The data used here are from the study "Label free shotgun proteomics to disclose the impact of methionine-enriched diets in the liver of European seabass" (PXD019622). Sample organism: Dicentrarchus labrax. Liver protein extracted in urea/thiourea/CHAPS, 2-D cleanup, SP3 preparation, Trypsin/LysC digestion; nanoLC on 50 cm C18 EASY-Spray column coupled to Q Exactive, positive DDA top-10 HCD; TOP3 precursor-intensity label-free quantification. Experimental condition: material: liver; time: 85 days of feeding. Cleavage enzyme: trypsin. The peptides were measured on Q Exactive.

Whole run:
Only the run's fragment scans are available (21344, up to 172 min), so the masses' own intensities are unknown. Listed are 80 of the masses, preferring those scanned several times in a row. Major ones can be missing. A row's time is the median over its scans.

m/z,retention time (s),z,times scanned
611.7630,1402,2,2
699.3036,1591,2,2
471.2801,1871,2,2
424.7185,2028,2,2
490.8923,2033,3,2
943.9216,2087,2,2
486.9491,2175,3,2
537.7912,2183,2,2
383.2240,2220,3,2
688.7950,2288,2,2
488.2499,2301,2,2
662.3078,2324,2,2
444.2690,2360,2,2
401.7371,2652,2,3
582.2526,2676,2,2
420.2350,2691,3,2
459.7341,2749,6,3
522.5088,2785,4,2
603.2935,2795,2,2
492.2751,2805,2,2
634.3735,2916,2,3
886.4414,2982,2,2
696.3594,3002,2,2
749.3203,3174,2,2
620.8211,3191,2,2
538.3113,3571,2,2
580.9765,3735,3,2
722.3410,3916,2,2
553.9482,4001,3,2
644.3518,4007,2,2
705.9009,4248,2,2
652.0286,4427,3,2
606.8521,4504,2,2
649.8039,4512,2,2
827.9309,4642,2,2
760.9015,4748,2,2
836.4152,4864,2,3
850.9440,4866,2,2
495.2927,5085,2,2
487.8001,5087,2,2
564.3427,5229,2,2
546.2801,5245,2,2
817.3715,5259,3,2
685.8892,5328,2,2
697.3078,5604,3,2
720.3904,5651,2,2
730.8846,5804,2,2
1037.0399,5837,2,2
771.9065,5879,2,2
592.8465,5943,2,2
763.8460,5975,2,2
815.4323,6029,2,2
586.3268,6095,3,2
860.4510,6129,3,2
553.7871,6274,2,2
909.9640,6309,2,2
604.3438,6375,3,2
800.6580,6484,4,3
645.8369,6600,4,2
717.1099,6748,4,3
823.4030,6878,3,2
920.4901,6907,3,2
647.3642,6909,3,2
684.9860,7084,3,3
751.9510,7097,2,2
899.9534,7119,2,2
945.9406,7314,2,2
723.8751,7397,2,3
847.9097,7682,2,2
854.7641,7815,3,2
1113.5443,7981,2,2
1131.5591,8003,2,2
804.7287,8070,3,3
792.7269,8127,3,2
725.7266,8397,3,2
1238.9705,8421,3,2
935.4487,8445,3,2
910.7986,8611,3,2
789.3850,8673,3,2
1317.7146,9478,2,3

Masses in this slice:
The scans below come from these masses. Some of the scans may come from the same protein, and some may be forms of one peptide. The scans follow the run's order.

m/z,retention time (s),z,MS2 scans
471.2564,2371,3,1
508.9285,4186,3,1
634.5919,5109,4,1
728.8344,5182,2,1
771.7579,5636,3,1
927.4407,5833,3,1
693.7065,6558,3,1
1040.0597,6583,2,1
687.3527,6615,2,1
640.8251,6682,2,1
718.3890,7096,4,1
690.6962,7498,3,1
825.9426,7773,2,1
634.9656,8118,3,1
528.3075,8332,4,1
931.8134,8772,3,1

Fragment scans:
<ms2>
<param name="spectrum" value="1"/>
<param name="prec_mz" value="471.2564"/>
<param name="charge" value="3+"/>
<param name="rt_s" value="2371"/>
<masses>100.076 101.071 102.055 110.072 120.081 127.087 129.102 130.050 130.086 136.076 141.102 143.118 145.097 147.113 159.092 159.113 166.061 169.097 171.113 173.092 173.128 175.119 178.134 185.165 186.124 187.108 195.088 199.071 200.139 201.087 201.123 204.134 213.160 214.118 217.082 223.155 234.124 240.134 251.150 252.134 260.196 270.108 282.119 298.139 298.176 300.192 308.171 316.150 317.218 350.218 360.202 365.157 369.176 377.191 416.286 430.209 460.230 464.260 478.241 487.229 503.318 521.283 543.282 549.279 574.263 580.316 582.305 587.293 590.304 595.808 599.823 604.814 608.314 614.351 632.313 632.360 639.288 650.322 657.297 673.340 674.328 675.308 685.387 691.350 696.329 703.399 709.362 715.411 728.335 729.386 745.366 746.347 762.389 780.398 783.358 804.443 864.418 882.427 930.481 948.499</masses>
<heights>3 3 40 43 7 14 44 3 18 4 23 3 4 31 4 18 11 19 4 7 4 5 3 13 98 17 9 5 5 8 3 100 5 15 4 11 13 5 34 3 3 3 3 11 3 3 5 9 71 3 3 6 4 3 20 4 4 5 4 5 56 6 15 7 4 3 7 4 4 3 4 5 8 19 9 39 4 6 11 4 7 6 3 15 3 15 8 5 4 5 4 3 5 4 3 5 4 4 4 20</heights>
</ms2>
Peptide: NVLHGSTAESVLGK
Confidence: 0.99
Competing matches: none in contention
Source protein: Vitellogenin domain-containing protein (mttp, A0A8C4GF82)
Marked peaks: y(1) +K at 147.113; y(2) +G at 204.134; y(3) +L at 317.218; y(3)^2+ at 159.113; y(4) +V at 416.286; y(5) +S at 503.318; y(6) +E at 632.360; y(7) +A at 703.399; y(8) +T at 804.443; y(10) +GS at 948.499; y(11)^2+ +H at 543.282; y(12)^2+ +L at 599.823; b(2) +NV at 214.118; b(4) +LH at 464.260; b(5) +G at 521.283; b(6) +S at 608.314; b(7) +T at 709.362; b(8) +A at 780.398; b(12)^2+ at 604.814; y(1)-H2O at 129.102; y(1)-NH3 at 130.086; y(2)-NH3 at 187.108; y(3)-NH3 at 300.192; y(6)-H2O at 614.351; y(6)-NH3^2+ at 308.171; y(7)-H2O at 685.387; y(10)-H2O at 930.481; b(6)-H2O at 590.304; b(7)-H2O at 691.350; b(8)-H2O at 762.389; b(12)-H2O^2+ at 595.808; a(2) at 186.124; a(6) at 580.316; int LG-CO at 143.118; int TA-CO at 145.097; int LG at 171.113; int TA at 173.092; int VL-CO at 185.165; int HG at 195.088; int ES-H2O at 199.071; int AE at 201.087; int VL at 213.160; int ES at 217.082; int LH-CO at 223.155; int LH at 251.150; int HGS at 282.119; int ESV-H2O at 298.139; int ESV at 316.150; int VLH at 350.218; imm(E) at 102.055; imm(H) at 110.072

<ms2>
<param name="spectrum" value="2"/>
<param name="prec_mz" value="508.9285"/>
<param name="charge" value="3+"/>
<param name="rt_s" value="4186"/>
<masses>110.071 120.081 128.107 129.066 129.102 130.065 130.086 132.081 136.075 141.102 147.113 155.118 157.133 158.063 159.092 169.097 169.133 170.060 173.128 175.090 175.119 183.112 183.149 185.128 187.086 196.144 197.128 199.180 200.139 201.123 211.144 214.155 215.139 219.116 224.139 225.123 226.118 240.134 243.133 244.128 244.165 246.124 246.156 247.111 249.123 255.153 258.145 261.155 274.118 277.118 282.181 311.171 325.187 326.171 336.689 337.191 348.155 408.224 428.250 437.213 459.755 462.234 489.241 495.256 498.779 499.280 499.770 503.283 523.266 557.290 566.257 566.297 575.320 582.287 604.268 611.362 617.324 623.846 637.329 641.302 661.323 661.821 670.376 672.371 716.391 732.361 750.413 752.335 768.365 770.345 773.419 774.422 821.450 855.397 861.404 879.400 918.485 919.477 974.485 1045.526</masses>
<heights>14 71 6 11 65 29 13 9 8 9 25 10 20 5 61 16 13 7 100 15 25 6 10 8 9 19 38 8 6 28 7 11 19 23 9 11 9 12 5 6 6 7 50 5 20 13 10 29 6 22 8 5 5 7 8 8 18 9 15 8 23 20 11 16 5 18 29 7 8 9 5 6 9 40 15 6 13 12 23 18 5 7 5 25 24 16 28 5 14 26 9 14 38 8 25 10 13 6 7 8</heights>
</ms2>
Peptide: AKEVELSWSSFNK
Confidence: 0.99
Competing matches: none in contention
Source protein: Macrophage-capping protein (capgb, A0A8C4EH57)
Marked peaks: y(1) +K at 147.113; y(2) +N at 261.155; y(3) +F at 408.224; y(4) +S at 495.256; y(5) +S at 582.287; y(6) +W at 768.365; y(7) +S at 855.397; b(2) +AK at 200.139; b(4) +EV at 428.250; b(5) +E at 557.290; b(6) +L at 670.376; y(1)-H2O at 129.102; y(1)-NH3 at 130.086; y(2)-NH3 at 244.128; b(2)-NH3 at 183.112; b(3)-H2O at 311.171; imm(F) at 120.081; imm(W) at 159.092
Likely also present: QLTPIWEK (2+, m/z 507.79): y(3) at 462.234; y(4) at 575.320; y(5) at 672.371; y(6) at 773.419

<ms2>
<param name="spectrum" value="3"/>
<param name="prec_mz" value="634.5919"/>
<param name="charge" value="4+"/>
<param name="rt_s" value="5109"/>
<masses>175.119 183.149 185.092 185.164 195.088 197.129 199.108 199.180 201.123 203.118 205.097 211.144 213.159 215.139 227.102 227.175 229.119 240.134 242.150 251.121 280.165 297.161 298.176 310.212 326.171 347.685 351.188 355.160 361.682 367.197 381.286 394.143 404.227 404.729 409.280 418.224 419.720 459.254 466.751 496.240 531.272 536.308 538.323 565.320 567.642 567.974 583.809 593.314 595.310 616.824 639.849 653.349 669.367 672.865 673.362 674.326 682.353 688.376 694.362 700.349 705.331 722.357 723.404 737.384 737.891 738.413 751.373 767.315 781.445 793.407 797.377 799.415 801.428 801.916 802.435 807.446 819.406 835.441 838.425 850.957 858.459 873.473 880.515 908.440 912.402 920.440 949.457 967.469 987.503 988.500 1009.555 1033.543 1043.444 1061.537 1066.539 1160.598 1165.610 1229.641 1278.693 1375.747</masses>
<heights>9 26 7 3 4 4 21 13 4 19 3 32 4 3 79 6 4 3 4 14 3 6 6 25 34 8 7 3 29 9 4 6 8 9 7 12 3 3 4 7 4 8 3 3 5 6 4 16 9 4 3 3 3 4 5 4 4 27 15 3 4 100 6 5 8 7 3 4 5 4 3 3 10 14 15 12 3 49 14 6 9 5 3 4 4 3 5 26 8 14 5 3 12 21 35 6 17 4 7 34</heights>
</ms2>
Peptide: GHRIEEIPEVPLVVEDKVEGYK
Confidence: 0.99
Competing matches: none in contention
Source protein: Ribosomal protein L4 (rpl4, A0A8C4DWV1)
Marked peaks: y(3) +GYK at 367.197; y(4) +E at 496.240; y(5) +V at 595.310; y(6) +K at 723.404; y(7) +D at 838.425; y(7)^2+ at 419.720; y(8) +E at 967.469; y(9) +V at 1066.539; y(10) +V at 1165.610; y(11) +L at 1278.693; y(11)^2+ at 639.849; y(12) +P at 1375.747; y(12)^2+ at 688.376; y(12)^3+ at 459.254; y(14)^2+ +EV at 802.435; y(15)^2+ +P at 850.957; y(15)^3+ at 567.642; b(2) +GH at 195.088; b(3) +R at 351.188; b(5) +IE at 593.314; b(5)^2+ at 297.161; b(6) +E at 722.357; b(6)^2+ at 361.682; b(7) +I at 835.441; b(7)^2+ at 418.224; b(8)^2+ +P at 466.751; b(9) +E at 1061.537; b(9)^2+ at 531.272; b(10) +V at 1160.598; y(8)-H2O at 949.457; b(6)-NH3 at 705.331; a(5) at 565.320; a(6) at 694.362; a(7) at 807.446; a(9) at 1033.543; int IP-CO at 183.149; int LV-CO at 185.164; int VP at 197.129; int PE-CO at 199.108; int EV-CO at 201.123; int IP at 211.144; int LV at 213.159; int PE at 227.102; int EV at 229.119; int VPL at 310.212; int PEV at 326.171; int VPLV at 409.280; int PEVPL at 536.308; int PLVVE at 538.323; int PLVVED at 653.349; y(15)^3+ iso1 at 567.974

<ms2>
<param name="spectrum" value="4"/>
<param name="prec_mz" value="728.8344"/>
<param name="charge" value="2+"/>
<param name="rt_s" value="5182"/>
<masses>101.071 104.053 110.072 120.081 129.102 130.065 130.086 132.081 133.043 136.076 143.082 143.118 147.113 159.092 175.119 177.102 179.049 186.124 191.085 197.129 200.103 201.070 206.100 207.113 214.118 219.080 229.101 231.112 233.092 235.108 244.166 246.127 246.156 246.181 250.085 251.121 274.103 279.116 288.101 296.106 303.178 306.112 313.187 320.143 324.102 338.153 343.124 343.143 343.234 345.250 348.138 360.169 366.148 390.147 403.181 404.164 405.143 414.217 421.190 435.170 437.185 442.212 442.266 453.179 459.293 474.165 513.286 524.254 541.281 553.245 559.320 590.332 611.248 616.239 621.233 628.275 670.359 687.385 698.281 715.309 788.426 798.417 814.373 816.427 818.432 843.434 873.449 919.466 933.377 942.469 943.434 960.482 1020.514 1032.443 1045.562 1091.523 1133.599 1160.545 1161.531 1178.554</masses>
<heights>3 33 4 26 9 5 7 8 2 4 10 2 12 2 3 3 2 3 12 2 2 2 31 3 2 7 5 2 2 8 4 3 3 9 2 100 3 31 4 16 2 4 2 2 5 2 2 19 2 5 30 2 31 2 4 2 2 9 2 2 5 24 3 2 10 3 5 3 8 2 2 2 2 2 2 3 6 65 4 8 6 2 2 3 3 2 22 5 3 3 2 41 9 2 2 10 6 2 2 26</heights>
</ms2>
Peptide: MFSMSGEPMNVVK
Confidence: 0.99
Competing matches: none in contention
Source protein: Vitellogenin domain-containing protein (mttp, A0A8C4GF82)
Marked peaks: y(1) +K at 147.113; y(2) +V at 246.181; y(3) +V at 345.250; y(4) +N at 459.293; y(5) +M at 590.332; y(6) +P at 687.385; y(7) +E at 816.427; y(8) +G at 873.449; y(9) +S at 960.482; y(10) +M at 1091.523; y(11) +S at 1178.554; b(2) +MF at 279.116; b(3) +S at 366.148; y(1)-H2O at 129.102; y(1)-NH3 at 130.086; y(4)-NH3 at 442.266; y(6)-NH3 at 670.359; y(7)-H2O at 798.417; y(9)-H2O at 942.469; y(11)-H2O at 1160.545; y(11)-NH3 at 1161.531; b(3)-H2O at 348.138; a(2) at 251.121; a(3) at 338.153; int NV-CO at 186.124; int SM-CO at 191.085; int SM-H2O at 201.070; int FS-CO at 207.113; int NV at 214.118; int SM at 219.080; int PM at 229.101; int FS at 235.108; int SGE at 274.103; int SMS-H2O at 288.101; int SMS at 306.112; int NVV at 313.187; int PMN at 343.143; int MSGE at 405.143; int PMNV at 442.212; int FSMS at 453.179; int PMNVV at 541.281; imm(M) at 104.053; imm(F) at 120.081

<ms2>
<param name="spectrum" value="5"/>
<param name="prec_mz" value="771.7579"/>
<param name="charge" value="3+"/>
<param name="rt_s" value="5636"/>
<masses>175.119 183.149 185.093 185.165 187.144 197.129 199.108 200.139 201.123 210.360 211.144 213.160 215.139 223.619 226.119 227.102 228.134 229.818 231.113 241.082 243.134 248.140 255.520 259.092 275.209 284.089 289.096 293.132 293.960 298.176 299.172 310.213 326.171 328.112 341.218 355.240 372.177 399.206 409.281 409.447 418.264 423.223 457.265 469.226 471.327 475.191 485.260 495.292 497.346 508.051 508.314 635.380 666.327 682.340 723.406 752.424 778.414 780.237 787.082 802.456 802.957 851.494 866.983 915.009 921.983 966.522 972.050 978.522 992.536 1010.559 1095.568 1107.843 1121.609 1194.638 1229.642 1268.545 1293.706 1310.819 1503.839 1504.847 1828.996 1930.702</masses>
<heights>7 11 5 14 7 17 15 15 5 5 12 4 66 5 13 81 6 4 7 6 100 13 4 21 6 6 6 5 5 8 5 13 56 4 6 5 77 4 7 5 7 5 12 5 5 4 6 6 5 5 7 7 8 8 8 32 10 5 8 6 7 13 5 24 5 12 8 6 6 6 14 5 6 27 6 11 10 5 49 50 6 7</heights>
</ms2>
Peptide: IEEIPEVPLVVEDKVEGYKK
Confidence: 0.99
Competing matches: none in contention
Source protein: Ribosomal protein L4 (rpl4, A0A8C4DWV1)
Marked peaks: y(2) +KK at 275.209; y(4) +GY at 495.292; y(6) +VE at 723.406; y(7) +K at 851.494; y(8) +D at 966.522; y(9) +E at 1095.568; y(10) +V at 1194.638; y(11) +V at 1293.706; y(13) +PL at 1503.839; y(13)^2+ at 752.424; y(16) +PEV at 1828.996; y(16)^2+ at 915.009; b(2) +IE at 243.134; b(3) +E at 372.177; b(4) +I at 485.260; a(2) at 215.139; a(4) at 457.265; int IP-CO at 183.149; int LV-CO at 185.165; int VP at 197.129; int PE-CO at 199.108; int IP at 211.144; int LV at 213.160; int PE at 227.102; int EE-H2O at 241.082; int EE at 259.092; int VPL at 310.213; int PEV at 326.171; int VPLV at 409.281; int PEVP at 423.223; int EEIP at 469.226; int PEVPLV at 635.380; y(13) iso1 at 1504.847

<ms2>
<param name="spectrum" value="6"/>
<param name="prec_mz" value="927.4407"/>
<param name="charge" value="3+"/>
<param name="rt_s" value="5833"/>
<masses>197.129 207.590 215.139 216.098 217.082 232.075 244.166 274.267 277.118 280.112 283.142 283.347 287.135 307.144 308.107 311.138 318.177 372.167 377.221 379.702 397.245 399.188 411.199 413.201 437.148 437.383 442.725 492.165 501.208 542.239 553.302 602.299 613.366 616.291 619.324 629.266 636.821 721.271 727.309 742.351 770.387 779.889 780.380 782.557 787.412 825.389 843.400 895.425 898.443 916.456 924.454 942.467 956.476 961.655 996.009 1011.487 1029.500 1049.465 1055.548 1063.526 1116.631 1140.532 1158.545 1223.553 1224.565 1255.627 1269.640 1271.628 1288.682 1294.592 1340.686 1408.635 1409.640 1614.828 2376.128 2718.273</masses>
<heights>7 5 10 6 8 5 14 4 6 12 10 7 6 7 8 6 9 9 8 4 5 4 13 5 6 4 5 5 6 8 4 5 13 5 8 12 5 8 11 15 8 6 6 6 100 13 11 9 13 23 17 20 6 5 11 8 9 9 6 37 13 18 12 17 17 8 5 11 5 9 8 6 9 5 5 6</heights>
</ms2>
Peptide: no confident match

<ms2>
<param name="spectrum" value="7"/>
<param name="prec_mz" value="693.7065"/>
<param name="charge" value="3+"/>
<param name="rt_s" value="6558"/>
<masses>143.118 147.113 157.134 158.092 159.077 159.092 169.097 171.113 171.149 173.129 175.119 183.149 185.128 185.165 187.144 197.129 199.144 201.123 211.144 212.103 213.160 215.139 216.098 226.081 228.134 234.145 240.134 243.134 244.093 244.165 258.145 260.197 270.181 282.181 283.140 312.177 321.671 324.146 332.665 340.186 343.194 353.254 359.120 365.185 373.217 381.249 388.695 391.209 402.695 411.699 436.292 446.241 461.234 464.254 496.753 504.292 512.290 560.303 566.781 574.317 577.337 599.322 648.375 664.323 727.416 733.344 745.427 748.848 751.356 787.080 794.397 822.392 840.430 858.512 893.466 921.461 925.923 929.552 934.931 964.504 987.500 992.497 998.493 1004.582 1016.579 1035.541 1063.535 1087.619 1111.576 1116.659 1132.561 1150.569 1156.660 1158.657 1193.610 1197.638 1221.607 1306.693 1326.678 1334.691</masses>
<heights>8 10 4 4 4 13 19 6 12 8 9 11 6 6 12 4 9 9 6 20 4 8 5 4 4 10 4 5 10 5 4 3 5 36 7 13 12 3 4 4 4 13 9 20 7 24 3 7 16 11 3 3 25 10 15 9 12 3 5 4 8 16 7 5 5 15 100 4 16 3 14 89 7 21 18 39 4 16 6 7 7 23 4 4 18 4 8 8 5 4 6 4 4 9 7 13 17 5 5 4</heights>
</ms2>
Peptide: RYAIC[Carbamidomethyl]SAVAASAIPALVMSK
Confidence: 0.99
Competing matches: none in contention
Source protein: Ribosomal protein L4 (rpl4, A0A8C4DWV1)
Marked peaks: y(1) +K at 147.113; y(2) +S at 234.145; y(3) +M at 365.185; y(4) +V at 464.254; y(5) +L at 577.337; y(6) +A at 648.375; y(7) +P at 745.427; y(7)^2+ at 373.217; y(8) +I at 858.512; y(9) +A at 929.552; y(10) +S at 1016.579; y(11) +A at 1087.619; y(12) +A at 1158.657; b(3) +RYA at 391.209; b(4) +I at 504.292; b(5) +C[Carbamidomethyl] at 664.323; b(5)^2+ at 332.665; b(6) +S at 751.356; b(7) +A at 822.392; b(7)^2+ at 411.699; b(8) +V at 921.461; b(8)^2+ at 461.234; b(9) +A at 992.497; b(9)^2+ at 496.753; b(10) +A at 1063.535; b(11) +S at 1150.569; b(12) +A at 1221.607; b(13) +I at 1334.691; y(4)-H2O at 446.241; y(7)-H2O at 727.416; b(6)-H2O at 733.344; b(7)-H2O^2+ at 402.695; b(11)-H2O at 1132.561; b(11)-H2O^2+ at 566.781; a(7) at 794.397; a(8) at 893.466; a(9) at 964.504; a(10) at 1035.541; a(12) at 1193.610; a(13) at 1306.693; int AV-CO at 143.118; int AI-CO at 157.134; int SA at 159.077; int PA at 169.097; int AV at 171.113; int IP-CO at 183.149; int AI at 185.128; int LV-CO at 185.165; int IP at 211.144; int LV at 213.160; int SAV-H2O at 240.134; int SAV at 258.145; int AIP at 282.181; int PALV at 381.249; int PALVM at 512.290; int PALVMS at 599.322

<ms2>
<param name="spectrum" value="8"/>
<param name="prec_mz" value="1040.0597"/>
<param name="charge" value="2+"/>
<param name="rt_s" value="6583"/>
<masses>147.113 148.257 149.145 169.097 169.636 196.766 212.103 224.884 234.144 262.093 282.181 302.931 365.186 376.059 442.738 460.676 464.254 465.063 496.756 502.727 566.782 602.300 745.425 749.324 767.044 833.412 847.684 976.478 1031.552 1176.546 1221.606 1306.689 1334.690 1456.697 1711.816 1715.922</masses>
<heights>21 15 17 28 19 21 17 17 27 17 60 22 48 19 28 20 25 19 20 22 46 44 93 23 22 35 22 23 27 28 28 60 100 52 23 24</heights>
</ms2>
Same neutral mass as scan 7, in a different charge state and at about the same time. Recurring here: that scan's b(12), b(13), y(1), y(2), y(3), y(4) and y(7).
Peptide: RYAIC[Carbamidomethyl]SAVAASAIPALVMSK
Confidence: 0.90
Competing matches: none in contention
Source protein: Ribosomal protein L4 (rpl4, A0A8C4DWV1)
Marked peaks: y(1) +K at 147.113; y(2) +S at 234.144; y(3) +M at 365.186; y(4) +V at 464.254; y(7) +PAL at 745.425; b(12) at 1221.606; b(13) +I at 1334.690; b(11)-H2O^2+ at 566.782; b(12)-H2O^2+ at 602.300; a(13) at 1306.689; parent-NH3^2+ at 1031.552; int PA at 169.097; int AIP at 282.181

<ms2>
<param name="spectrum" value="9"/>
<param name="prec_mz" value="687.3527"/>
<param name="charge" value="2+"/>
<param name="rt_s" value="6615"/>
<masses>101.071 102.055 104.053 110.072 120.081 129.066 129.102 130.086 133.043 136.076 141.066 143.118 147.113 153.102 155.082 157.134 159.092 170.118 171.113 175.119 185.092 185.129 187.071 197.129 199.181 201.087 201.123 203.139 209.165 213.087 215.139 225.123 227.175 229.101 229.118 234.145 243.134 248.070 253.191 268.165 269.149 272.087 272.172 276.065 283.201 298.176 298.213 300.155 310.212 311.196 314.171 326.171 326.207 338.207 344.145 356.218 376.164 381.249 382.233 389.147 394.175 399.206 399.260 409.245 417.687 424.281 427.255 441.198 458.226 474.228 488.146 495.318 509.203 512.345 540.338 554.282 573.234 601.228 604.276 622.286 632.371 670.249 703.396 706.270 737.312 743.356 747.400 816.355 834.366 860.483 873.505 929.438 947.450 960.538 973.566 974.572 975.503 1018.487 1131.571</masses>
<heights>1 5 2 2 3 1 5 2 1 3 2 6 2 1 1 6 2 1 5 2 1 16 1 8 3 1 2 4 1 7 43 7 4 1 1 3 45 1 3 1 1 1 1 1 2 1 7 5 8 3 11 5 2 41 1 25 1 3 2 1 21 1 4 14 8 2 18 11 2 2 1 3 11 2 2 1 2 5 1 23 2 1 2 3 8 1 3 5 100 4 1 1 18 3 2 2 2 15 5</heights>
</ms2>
Peptide: unassigned

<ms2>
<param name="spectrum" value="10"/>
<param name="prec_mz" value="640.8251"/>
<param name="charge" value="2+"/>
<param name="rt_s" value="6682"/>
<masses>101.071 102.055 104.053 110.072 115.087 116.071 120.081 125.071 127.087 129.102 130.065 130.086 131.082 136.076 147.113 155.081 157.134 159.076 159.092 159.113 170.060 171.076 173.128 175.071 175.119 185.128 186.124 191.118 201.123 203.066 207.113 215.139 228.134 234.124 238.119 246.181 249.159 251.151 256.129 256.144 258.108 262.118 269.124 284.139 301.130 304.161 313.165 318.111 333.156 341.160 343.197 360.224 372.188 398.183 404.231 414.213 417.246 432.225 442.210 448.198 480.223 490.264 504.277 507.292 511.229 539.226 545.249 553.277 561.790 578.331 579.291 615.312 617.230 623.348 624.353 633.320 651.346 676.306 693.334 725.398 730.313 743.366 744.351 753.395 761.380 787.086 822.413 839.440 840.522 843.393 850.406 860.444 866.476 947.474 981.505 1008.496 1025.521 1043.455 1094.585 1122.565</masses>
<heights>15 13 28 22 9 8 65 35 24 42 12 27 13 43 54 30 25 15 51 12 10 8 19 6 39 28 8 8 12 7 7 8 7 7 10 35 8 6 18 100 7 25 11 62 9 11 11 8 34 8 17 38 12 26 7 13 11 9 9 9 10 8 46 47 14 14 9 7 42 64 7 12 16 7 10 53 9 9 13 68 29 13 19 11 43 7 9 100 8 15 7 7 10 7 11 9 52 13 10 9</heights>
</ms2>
Peptide: TGPWNFAFNVK
Confidence: 0.99
Competing matches: none in contention
Source protein: FERM domain-containing protein (epb41l3b, A0A8C4IU50)
Marked peaks: y(1) +K at 147.113; y(2) +V at 246.181; y(3) +N at 360.224; y(4) +F at 507.292; y(5) +A at 578.331; y(6) +F at 725.398; y(7) +N at 839.440; y(8) +W at 1025.521; y(9) +P at 1122.565; y(9)^2+ at 561.790; b(2) +TG at 159.076; b(3) +P at 256.129; b(4) +W at 442.210; y(1)-H2O at 129.102; y(1)-NH3 at 130.086; y(3)-NH3 at 343.197; y(4)-NH3 at 490.264; y(7)-NH3 at 822.413; y(8)-NH3 at 1008.496; y(9)-NH3^2+ at 553.277; b(3)-H2O at 238.119; b(5)-NH3 at 539.226; a(2) at 131.082; a(3) at 228.134; a(4) at 414.213; int NFA at 333.156; int GPW at 341.160; int PWN at 398.183; int AFNV at 432.225; int WNF at 448.198; int NFAF at 480.223; int PWNF at 545.249; imm(F) at 120.081; imm(W) at 159.092

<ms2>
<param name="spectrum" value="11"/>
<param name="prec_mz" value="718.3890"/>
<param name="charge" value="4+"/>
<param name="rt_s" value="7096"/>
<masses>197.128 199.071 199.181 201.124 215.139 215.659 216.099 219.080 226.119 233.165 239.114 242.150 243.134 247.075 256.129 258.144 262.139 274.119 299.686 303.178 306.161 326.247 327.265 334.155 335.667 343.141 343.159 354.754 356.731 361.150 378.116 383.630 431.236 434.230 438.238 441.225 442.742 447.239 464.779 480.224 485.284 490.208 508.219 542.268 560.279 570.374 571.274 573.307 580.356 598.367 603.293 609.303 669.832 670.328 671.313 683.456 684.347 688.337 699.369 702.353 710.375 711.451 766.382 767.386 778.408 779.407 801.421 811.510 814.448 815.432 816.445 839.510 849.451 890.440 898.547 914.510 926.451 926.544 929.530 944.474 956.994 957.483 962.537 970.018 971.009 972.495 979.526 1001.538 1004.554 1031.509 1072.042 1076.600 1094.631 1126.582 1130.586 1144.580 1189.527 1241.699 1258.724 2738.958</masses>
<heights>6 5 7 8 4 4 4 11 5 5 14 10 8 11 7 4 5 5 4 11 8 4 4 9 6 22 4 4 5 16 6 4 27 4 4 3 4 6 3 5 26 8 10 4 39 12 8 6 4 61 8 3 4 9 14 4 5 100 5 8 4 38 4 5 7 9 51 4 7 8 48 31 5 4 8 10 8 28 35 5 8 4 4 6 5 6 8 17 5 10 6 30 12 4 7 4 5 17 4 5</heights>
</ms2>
Peptide: RVTQILQSPAFKEELESLIQEQQR
Confidence: 0.99
Competing matches: none in contention
Source protein: Adducin 3 (A0A8P4GEP0)
Marked peaks: y(2) +QR at 303.178; y(3) +Q at 431.236; y(4) +E at 560.279; y(5) +Q at 688.337; y(6) +I at 801.421; y(7) +L at 914.510; y(8) +S at 1001.538; y(9) +E at 1130.586; y(13)^2+ at 815.432; b(4) at 485.284; b(5) +I at 598.367; b(5)^2+ at 299.686; b(6) +L at 711.451; b(7) +Q at 839.510; b(8) +S at 926.544; b(10) +PA at 1094.631; b(11) +F at 1241.699; b(14)^2+ +KEE at 814.448; y(4)-H2O at 542.268; y(5)-H2O at 670.328; y(5)-NH3 at 671.313; y(5)-H2O^2+ at 335.667; y(18)-NH3^2+ at 1072.042; b(5)-H2O at 580.356; b(17)-H2O^2+ at 970.018; a(5) at 570.374; a(6) at 683.456; a(7) at 811.510; a(8) at 898.547; int VT at 201.124; int EL-CO at 215.139; int QS at 216.099; int QI at 242.150; int EL at 243.134; int SPA at 256.129; int KE at 258.144; int PAFKE at 573.307

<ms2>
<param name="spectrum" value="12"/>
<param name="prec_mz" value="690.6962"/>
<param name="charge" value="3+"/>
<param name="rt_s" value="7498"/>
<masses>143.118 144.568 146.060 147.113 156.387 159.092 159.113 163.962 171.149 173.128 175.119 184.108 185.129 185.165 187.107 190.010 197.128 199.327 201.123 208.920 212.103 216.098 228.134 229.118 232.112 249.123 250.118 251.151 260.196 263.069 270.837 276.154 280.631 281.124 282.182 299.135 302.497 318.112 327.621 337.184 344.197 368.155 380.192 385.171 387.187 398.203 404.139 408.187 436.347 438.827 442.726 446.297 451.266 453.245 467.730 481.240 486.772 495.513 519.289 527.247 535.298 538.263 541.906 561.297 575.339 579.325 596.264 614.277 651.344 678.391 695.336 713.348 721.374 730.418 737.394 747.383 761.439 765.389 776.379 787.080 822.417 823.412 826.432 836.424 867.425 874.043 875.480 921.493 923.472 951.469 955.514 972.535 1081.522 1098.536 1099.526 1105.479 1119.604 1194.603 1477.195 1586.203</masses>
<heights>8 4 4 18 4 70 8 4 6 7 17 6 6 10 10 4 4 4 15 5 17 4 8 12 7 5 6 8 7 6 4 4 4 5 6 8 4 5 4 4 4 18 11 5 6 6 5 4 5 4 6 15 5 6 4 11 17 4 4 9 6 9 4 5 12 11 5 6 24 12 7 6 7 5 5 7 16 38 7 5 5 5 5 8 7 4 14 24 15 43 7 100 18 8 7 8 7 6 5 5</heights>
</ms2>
Peptide: TEHLGLNWFPNSVESVLK
Confidence: 0.99
Competing matches: none in contention
Source protein: Proteasome activator complex subunit 4 (psme4a, A0A8C4GY46)
Marked peaks: y(1) +K at 147.113; y(2) +L at 260.196; y(4) +SV at 446.297; y(5) +E at 575.339; y(7) +SV at 761.439; y(8) +N at 875.480; y(9) +P at 972.535; y(9)^2+ at 486.772; y(10) +F at 1119.604; b(3) +TEH at 368.155; b(4) +L at 481.240; b(5) +G at 538.263; b(6) +L at 651.344; b(7) +N at 765.389; b(8) +W at 951.469; b(9) +F at 1098.536; y(9)-NH3 at 955.514; b(7)-H2O at 747.383; a(4) at 453.245; a(7) at 737.394; a(8) at 923.472; int SV-CO at 159.113; int PN-CO at 184.108; int SV at 187.107; int VE-CO at 201.123; int PN at 212.103; int LN at 228.134; int VE at 229.118; int HL at 251.151; int PNS-H2O at 281.124; int PNS at 299.135; int EHL at 380.192; int PNSV at 398.203; int PNSVE at 527.247; int PNSVES at 614.277; imm(W) at 159.092

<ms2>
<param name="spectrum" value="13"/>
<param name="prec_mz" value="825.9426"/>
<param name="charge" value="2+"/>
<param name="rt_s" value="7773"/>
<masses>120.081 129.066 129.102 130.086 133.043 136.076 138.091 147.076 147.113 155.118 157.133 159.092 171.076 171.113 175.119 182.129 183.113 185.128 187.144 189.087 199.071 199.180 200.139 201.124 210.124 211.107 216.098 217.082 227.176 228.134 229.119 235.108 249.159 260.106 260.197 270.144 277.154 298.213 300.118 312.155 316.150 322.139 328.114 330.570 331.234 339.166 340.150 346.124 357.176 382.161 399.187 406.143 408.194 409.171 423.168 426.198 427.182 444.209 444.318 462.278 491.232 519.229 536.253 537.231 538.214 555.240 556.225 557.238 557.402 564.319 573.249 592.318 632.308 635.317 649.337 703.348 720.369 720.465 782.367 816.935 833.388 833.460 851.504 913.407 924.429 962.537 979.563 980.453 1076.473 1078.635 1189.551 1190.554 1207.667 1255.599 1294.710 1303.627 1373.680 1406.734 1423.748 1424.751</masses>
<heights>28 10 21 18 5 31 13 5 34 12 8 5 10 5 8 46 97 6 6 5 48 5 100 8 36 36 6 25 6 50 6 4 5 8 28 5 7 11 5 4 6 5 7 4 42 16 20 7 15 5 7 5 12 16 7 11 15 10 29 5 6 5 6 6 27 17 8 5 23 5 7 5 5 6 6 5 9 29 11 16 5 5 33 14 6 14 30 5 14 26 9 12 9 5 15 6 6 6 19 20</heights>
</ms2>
Peptide: QVESEVQMYLLALK
Confidence: 0.99
Competing matches: none in contention
Source protein: Vitellogenin domain-containing protein (mttp, A0A8C4GF82)
Marked peaks: y(1) +K at 147.113; y(2) +L at 260.197; y(3) +A at 331.234; y(4) +L at 444.318; y(5) +L at 557.402; y(6) +Y at 720.465; y(7) +M at 851.504; y(8) +Q at 979.563; y(9) +V at 1078.635; y(10) +E at 1207.667; y(11) +S at 1294.710; y(12) +E at 1423.748; b(2) +QV at 228.134; b(3) +E at 357.176; b(4) +S at 444.209; b(5) +E at 573.249; y(1)-H2O at 129.102; y(1)-NH3 at 130.086; y(8)-NH3 at 962.537; y(12)-NH3 at 1406.734; b(2)-H2O at 210.124; b(2)-NH3 at 211.107; b(3)-H2O at 339.166; b(3)-NH3 at 340.150; b(4)-H2O at 426.198; b(4)-NH3 at 427.182; b(5)-H2O at 555.240; b(5)-NH3 at 556.225; b(7)-H2O at 782.367; b(8)-H2O at 913.407; b(9)-H2O at 1076.473; b(10)-H2O at 1189.551; b(11)-NH3 at 1303.627; b(12)-H2O at 1373.680; a(2) at 200.139; parent-H2O^2+ at 816.935; int LA-CO at 157.133; int LA at 185.128; int ES-CO at 189.087; int ES-H2O at 199.071; int LL-CO at 199.180; int VE-CO at 201.124; int ES at 217.082; int LL at 227.176; int VE at 229.119; int YL-CO at 249.159; int QM at 260.106; int YL at 277.154; int LLA at 298.213; int VES at 316.150; int ESE-H2O at 328.114; int ESE at 346.124; int MYL at 408.194; int QMY at 423.168; int QMYL at 536.253; imm(Y) at 136.076; b(10)-H2O iso1 at 1190.554; y(12) iso1 at 1424.751

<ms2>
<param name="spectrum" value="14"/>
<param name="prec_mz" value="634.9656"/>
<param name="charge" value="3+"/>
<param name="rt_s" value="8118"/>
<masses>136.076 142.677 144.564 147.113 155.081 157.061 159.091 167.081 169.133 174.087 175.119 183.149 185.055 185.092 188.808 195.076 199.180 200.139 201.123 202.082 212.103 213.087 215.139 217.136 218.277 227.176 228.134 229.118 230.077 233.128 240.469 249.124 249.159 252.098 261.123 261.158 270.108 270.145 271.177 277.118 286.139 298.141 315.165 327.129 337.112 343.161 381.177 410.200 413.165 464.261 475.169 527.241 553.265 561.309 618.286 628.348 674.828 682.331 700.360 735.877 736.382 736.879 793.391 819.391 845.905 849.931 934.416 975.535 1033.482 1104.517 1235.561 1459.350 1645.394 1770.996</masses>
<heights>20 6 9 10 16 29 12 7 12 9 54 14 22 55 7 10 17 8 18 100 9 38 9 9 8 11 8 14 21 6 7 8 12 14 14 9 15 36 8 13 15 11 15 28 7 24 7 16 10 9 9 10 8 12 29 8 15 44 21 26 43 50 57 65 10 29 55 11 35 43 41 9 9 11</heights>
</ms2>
Peptide: DPGGDLLMAVDHC[Carbamidomethyl]FSIR
Confidence: 0.99
Competing matches: none in contention
Source protein: Selenocysteine-specific elongation factor (eefsec, A0A8C4F7U8)
Marked peaks: y(1) +R at 175.119; y(5) at 682.331; y(6) +H at 819.391; y(6)^2+ at 410.200; y(7) +D at 934.416; y(8) +V at 1033.482; y(9) +A at 1104.517; y(10) +M at 1235.561; y(10)^2+ at 618.286; y(11)^2+ +L at 674.828; y(15)^2+ at 845.905; b(2) +DP at 213.087; b(3) +G at 270.108; b(4) +G at 327.129; y(2)-NH3 at 271.177; b(2)-H2O at 195.076; b(3)-H2O at 252.098; a(2) at 185.092; int PGG at 212.103; int GGD at 230.077; int GDL at 286.139; int GGDL at 343.161

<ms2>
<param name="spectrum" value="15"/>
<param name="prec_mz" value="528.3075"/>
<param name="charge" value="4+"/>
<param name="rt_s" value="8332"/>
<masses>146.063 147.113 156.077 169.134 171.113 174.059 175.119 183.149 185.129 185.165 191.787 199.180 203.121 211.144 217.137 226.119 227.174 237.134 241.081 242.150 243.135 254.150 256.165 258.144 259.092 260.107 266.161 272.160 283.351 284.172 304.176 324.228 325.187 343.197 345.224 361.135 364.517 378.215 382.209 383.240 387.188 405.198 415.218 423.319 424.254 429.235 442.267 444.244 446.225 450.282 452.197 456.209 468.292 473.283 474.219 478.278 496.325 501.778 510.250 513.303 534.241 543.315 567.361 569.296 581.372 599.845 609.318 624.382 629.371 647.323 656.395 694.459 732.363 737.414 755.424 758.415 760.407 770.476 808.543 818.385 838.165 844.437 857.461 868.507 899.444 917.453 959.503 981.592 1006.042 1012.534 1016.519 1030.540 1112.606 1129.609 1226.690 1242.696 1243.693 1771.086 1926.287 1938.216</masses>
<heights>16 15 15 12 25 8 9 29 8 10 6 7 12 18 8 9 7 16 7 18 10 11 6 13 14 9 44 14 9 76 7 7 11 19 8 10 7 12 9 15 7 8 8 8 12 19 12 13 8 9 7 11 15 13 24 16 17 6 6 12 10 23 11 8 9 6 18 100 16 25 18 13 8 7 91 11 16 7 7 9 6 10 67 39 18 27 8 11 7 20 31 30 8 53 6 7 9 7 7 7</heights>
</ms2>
Peptide: IGSTDIKESVVIIMGALVHK
Confidence: 0.90
Competing matches: none in contention
Source protein: Vitellogenin domain-containing protein (mttp, A0A8C4GF82)
Marked peaks: y(1) +K at 147.113; y(2) +H at 284.172; y(3) +V at 383.240; y(4) +L at 496.325; y(5) +A at 567.361; y(6) +G at 624.382; y(7) +M at 755.424; y(7)^2+ at 378.215; y(8) +I at 868.507; y(9) +I at 981.592; b(2) +IG at 171.113; b(3) +S at 258.144; b(5) +TD at 474.219; b(8) +IKE at 844.437; b(10) +SV at 1030.540; b(11) +V at 1129.609; b(12) +I at 1242.696; y(2)-H2O at 266.161; b(5)-H2O at 456.209; b(6)-H2O at 569.296; b(10)-H2O at 1012.534; a(5) at 446.225; int GAL at 242.150; int MGA at 260.107; int GSTD at 361.135; int ESVV at 415.218; int KESV at 444.244; b(12) iso1 at 1243.693

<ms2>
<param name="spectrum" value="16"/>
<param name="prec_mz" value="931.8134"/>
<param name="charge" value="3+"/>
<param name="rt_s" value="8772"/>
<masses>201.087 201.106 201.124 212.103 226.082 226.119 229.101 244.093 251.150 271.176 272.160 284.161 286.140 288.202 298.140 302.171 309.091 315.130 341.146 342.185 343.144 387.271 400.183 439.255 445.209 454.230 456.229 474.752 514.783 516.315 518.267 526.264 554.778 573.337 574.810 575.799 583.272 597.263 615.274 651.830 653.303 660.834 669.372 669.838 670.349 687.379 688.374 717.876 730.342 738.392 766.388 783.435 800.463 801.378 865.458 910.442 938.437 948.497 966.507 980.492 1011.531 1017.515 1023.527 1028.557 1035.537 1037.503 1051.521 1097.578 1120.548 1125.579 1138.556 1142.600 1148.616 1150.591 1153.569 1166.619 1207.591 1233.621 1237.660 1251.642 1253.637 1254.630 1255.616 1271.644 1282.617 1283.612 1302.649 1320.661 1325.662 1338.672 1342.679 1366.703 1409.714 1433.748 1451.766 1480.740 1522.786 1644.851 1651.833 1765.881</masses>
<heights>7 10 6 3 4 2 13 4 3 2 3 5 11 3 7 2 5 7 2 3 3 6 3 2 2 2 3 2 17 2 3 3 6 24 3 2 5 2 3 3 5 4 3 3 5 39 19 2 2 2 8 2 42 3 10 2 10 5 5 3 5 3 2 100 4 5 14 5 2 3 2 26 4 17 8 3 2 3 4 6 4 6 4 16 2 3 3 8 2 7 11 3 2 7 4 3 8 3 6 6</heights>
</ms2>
Peptide: LGDPAEFAHLVTSLAENPMINGEVIR
Confidence: 0.99
Competing matches: none in contention
Source protein: 3-hydroxyacyl-CoA dehydrogenase type-2 (A0A8P4GI44)
Marked peaks: y(2) +IR at 288.202; y(3) +V at 387.271; y(4) +E at 516.315; y(5) +G at 573.337; y(6) +N at 687.379; y(7) +I at 800.463; y(9) +PM at 1028.557; y(9)^2+ at 514.783; y(10) +N at 1142.600; y(11) +E at 1271.644; y(12) +A at 1342.679; b(3) +LGD at 286.140; b(5) +PA at 454.230; b(6) +E at 583.272; b(7) +F at 730.342; b(8) +A at 801.378; b(9) +H at 938.437; b(10) +L at 1051.521; b(10)^2+ at 526.264; b(11) +V at 1150.591; b(11)^2+ at 575.799; b(12) +T at 1251.642; b(13) +S at 1338.672; b(13)^2+ at 669.838; b(14) +L at 1451.766; b(15) +A at 1522.786; b(16) +E at 1651.833; b(17) +N at 1765.881; y(2)-NH3 at 271.176; y(6)-H2O at 669.372; y(6)-NH3 at 670.349; y(7)-NH3 at 783.435; y(9)-NH3 at 1011.531; y(10)-NH3 at 1125.579; y(12)-NH3 at 1325.662; y(20)-NH3^2+ at 1097.578; b(12)-H2O at 1233.621; b(13)-H2O at 1320.661; b(13)-H2O^2+ at 660.834; b(14)-H2O at 1433.748; a(9) at 910.442; a(10) at 1023.527; int AE at 201.087; int PM-CO at 201.106; int VT at 201.124; int NP at 212.103; int EN-H2O at 226.082; int PM at 229.101; int EN at 244.093; int HL at 251.150; int SLA at 272.160; int TSL-H2O at 284.161; int PAE at 298.140; int TSL at 302.171; int AEN at 315.130; int ENP at 341.146; int PMI at 342.185; int NPM at 343.144; int NGEV at 400.183; int PAEF at 445.209; int NPMI at 456.229; int PAEFAH at 653.303

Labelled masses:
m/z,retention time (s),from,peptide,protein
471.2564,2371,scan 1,NVLHGSTAESVLGK,mttp
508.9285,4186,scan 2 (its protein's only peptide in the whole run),AKEVELSWSSFNK,capgb (rests on one peptide)
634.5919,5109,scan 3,GHRIEEIPEVPLVVEDKVEGYK,rpl4
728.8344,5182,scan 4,MFSMSGEPMNVVK,mttp
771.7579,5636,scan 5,IEEIPEVPLVVEDKVEGYKK,rpl4
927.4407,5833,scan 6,unknown,-
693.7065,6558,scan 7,RYAIC[Carbamidomethyl]SAVAASAIPALVMSK,rpl4
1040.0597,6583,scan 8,RYAIC[Carbamidomethyl]SAVAASAIPALVMSK,rpl4
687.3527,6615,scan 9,unknown,-
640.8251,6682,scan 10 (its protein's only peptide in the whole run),TGPWNFAFNVK,epb41l3b (rests on one peptide)
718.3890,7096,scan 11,RVTQILQSPAFKEELESLIQEQQR,Adducin 3 (A0A8P4GEP0)
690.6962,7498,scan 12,TEHLGLNWFPNSVESVLK,psme4a
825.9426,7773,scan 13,QVESEVQMYLLALK,mttp
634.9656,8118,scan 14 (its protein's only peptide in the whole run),DPGGDLLMAVDHC[Carbamidomethyl]FSIR,eefsec (rests on one peptide)
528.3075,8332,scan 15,IGSTDIKESVVIIMGALVHK,mttp
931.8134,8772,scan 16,LGDPAEFAHLVTSLAENPMINGEVIR,3-hydroxyacyl-CoA dehydrogenase type-2 (A0A8P4GI44)

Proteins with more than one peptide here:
- Scans 1, 4, 13 and 15: 4 peptides of Vitellogenin domain-containing protein (mttp, A0A8C4GF82). These scans cover residues 102-115, 421-440, 467-480 and 719-731 of its 888 residues.
- Scans 3, 5, 7 and 8: 3 peptides of Ribosomal protein L4 (rpl4, A0A8C4DWV1). These scans cover residues 111-153 of its 389 residues.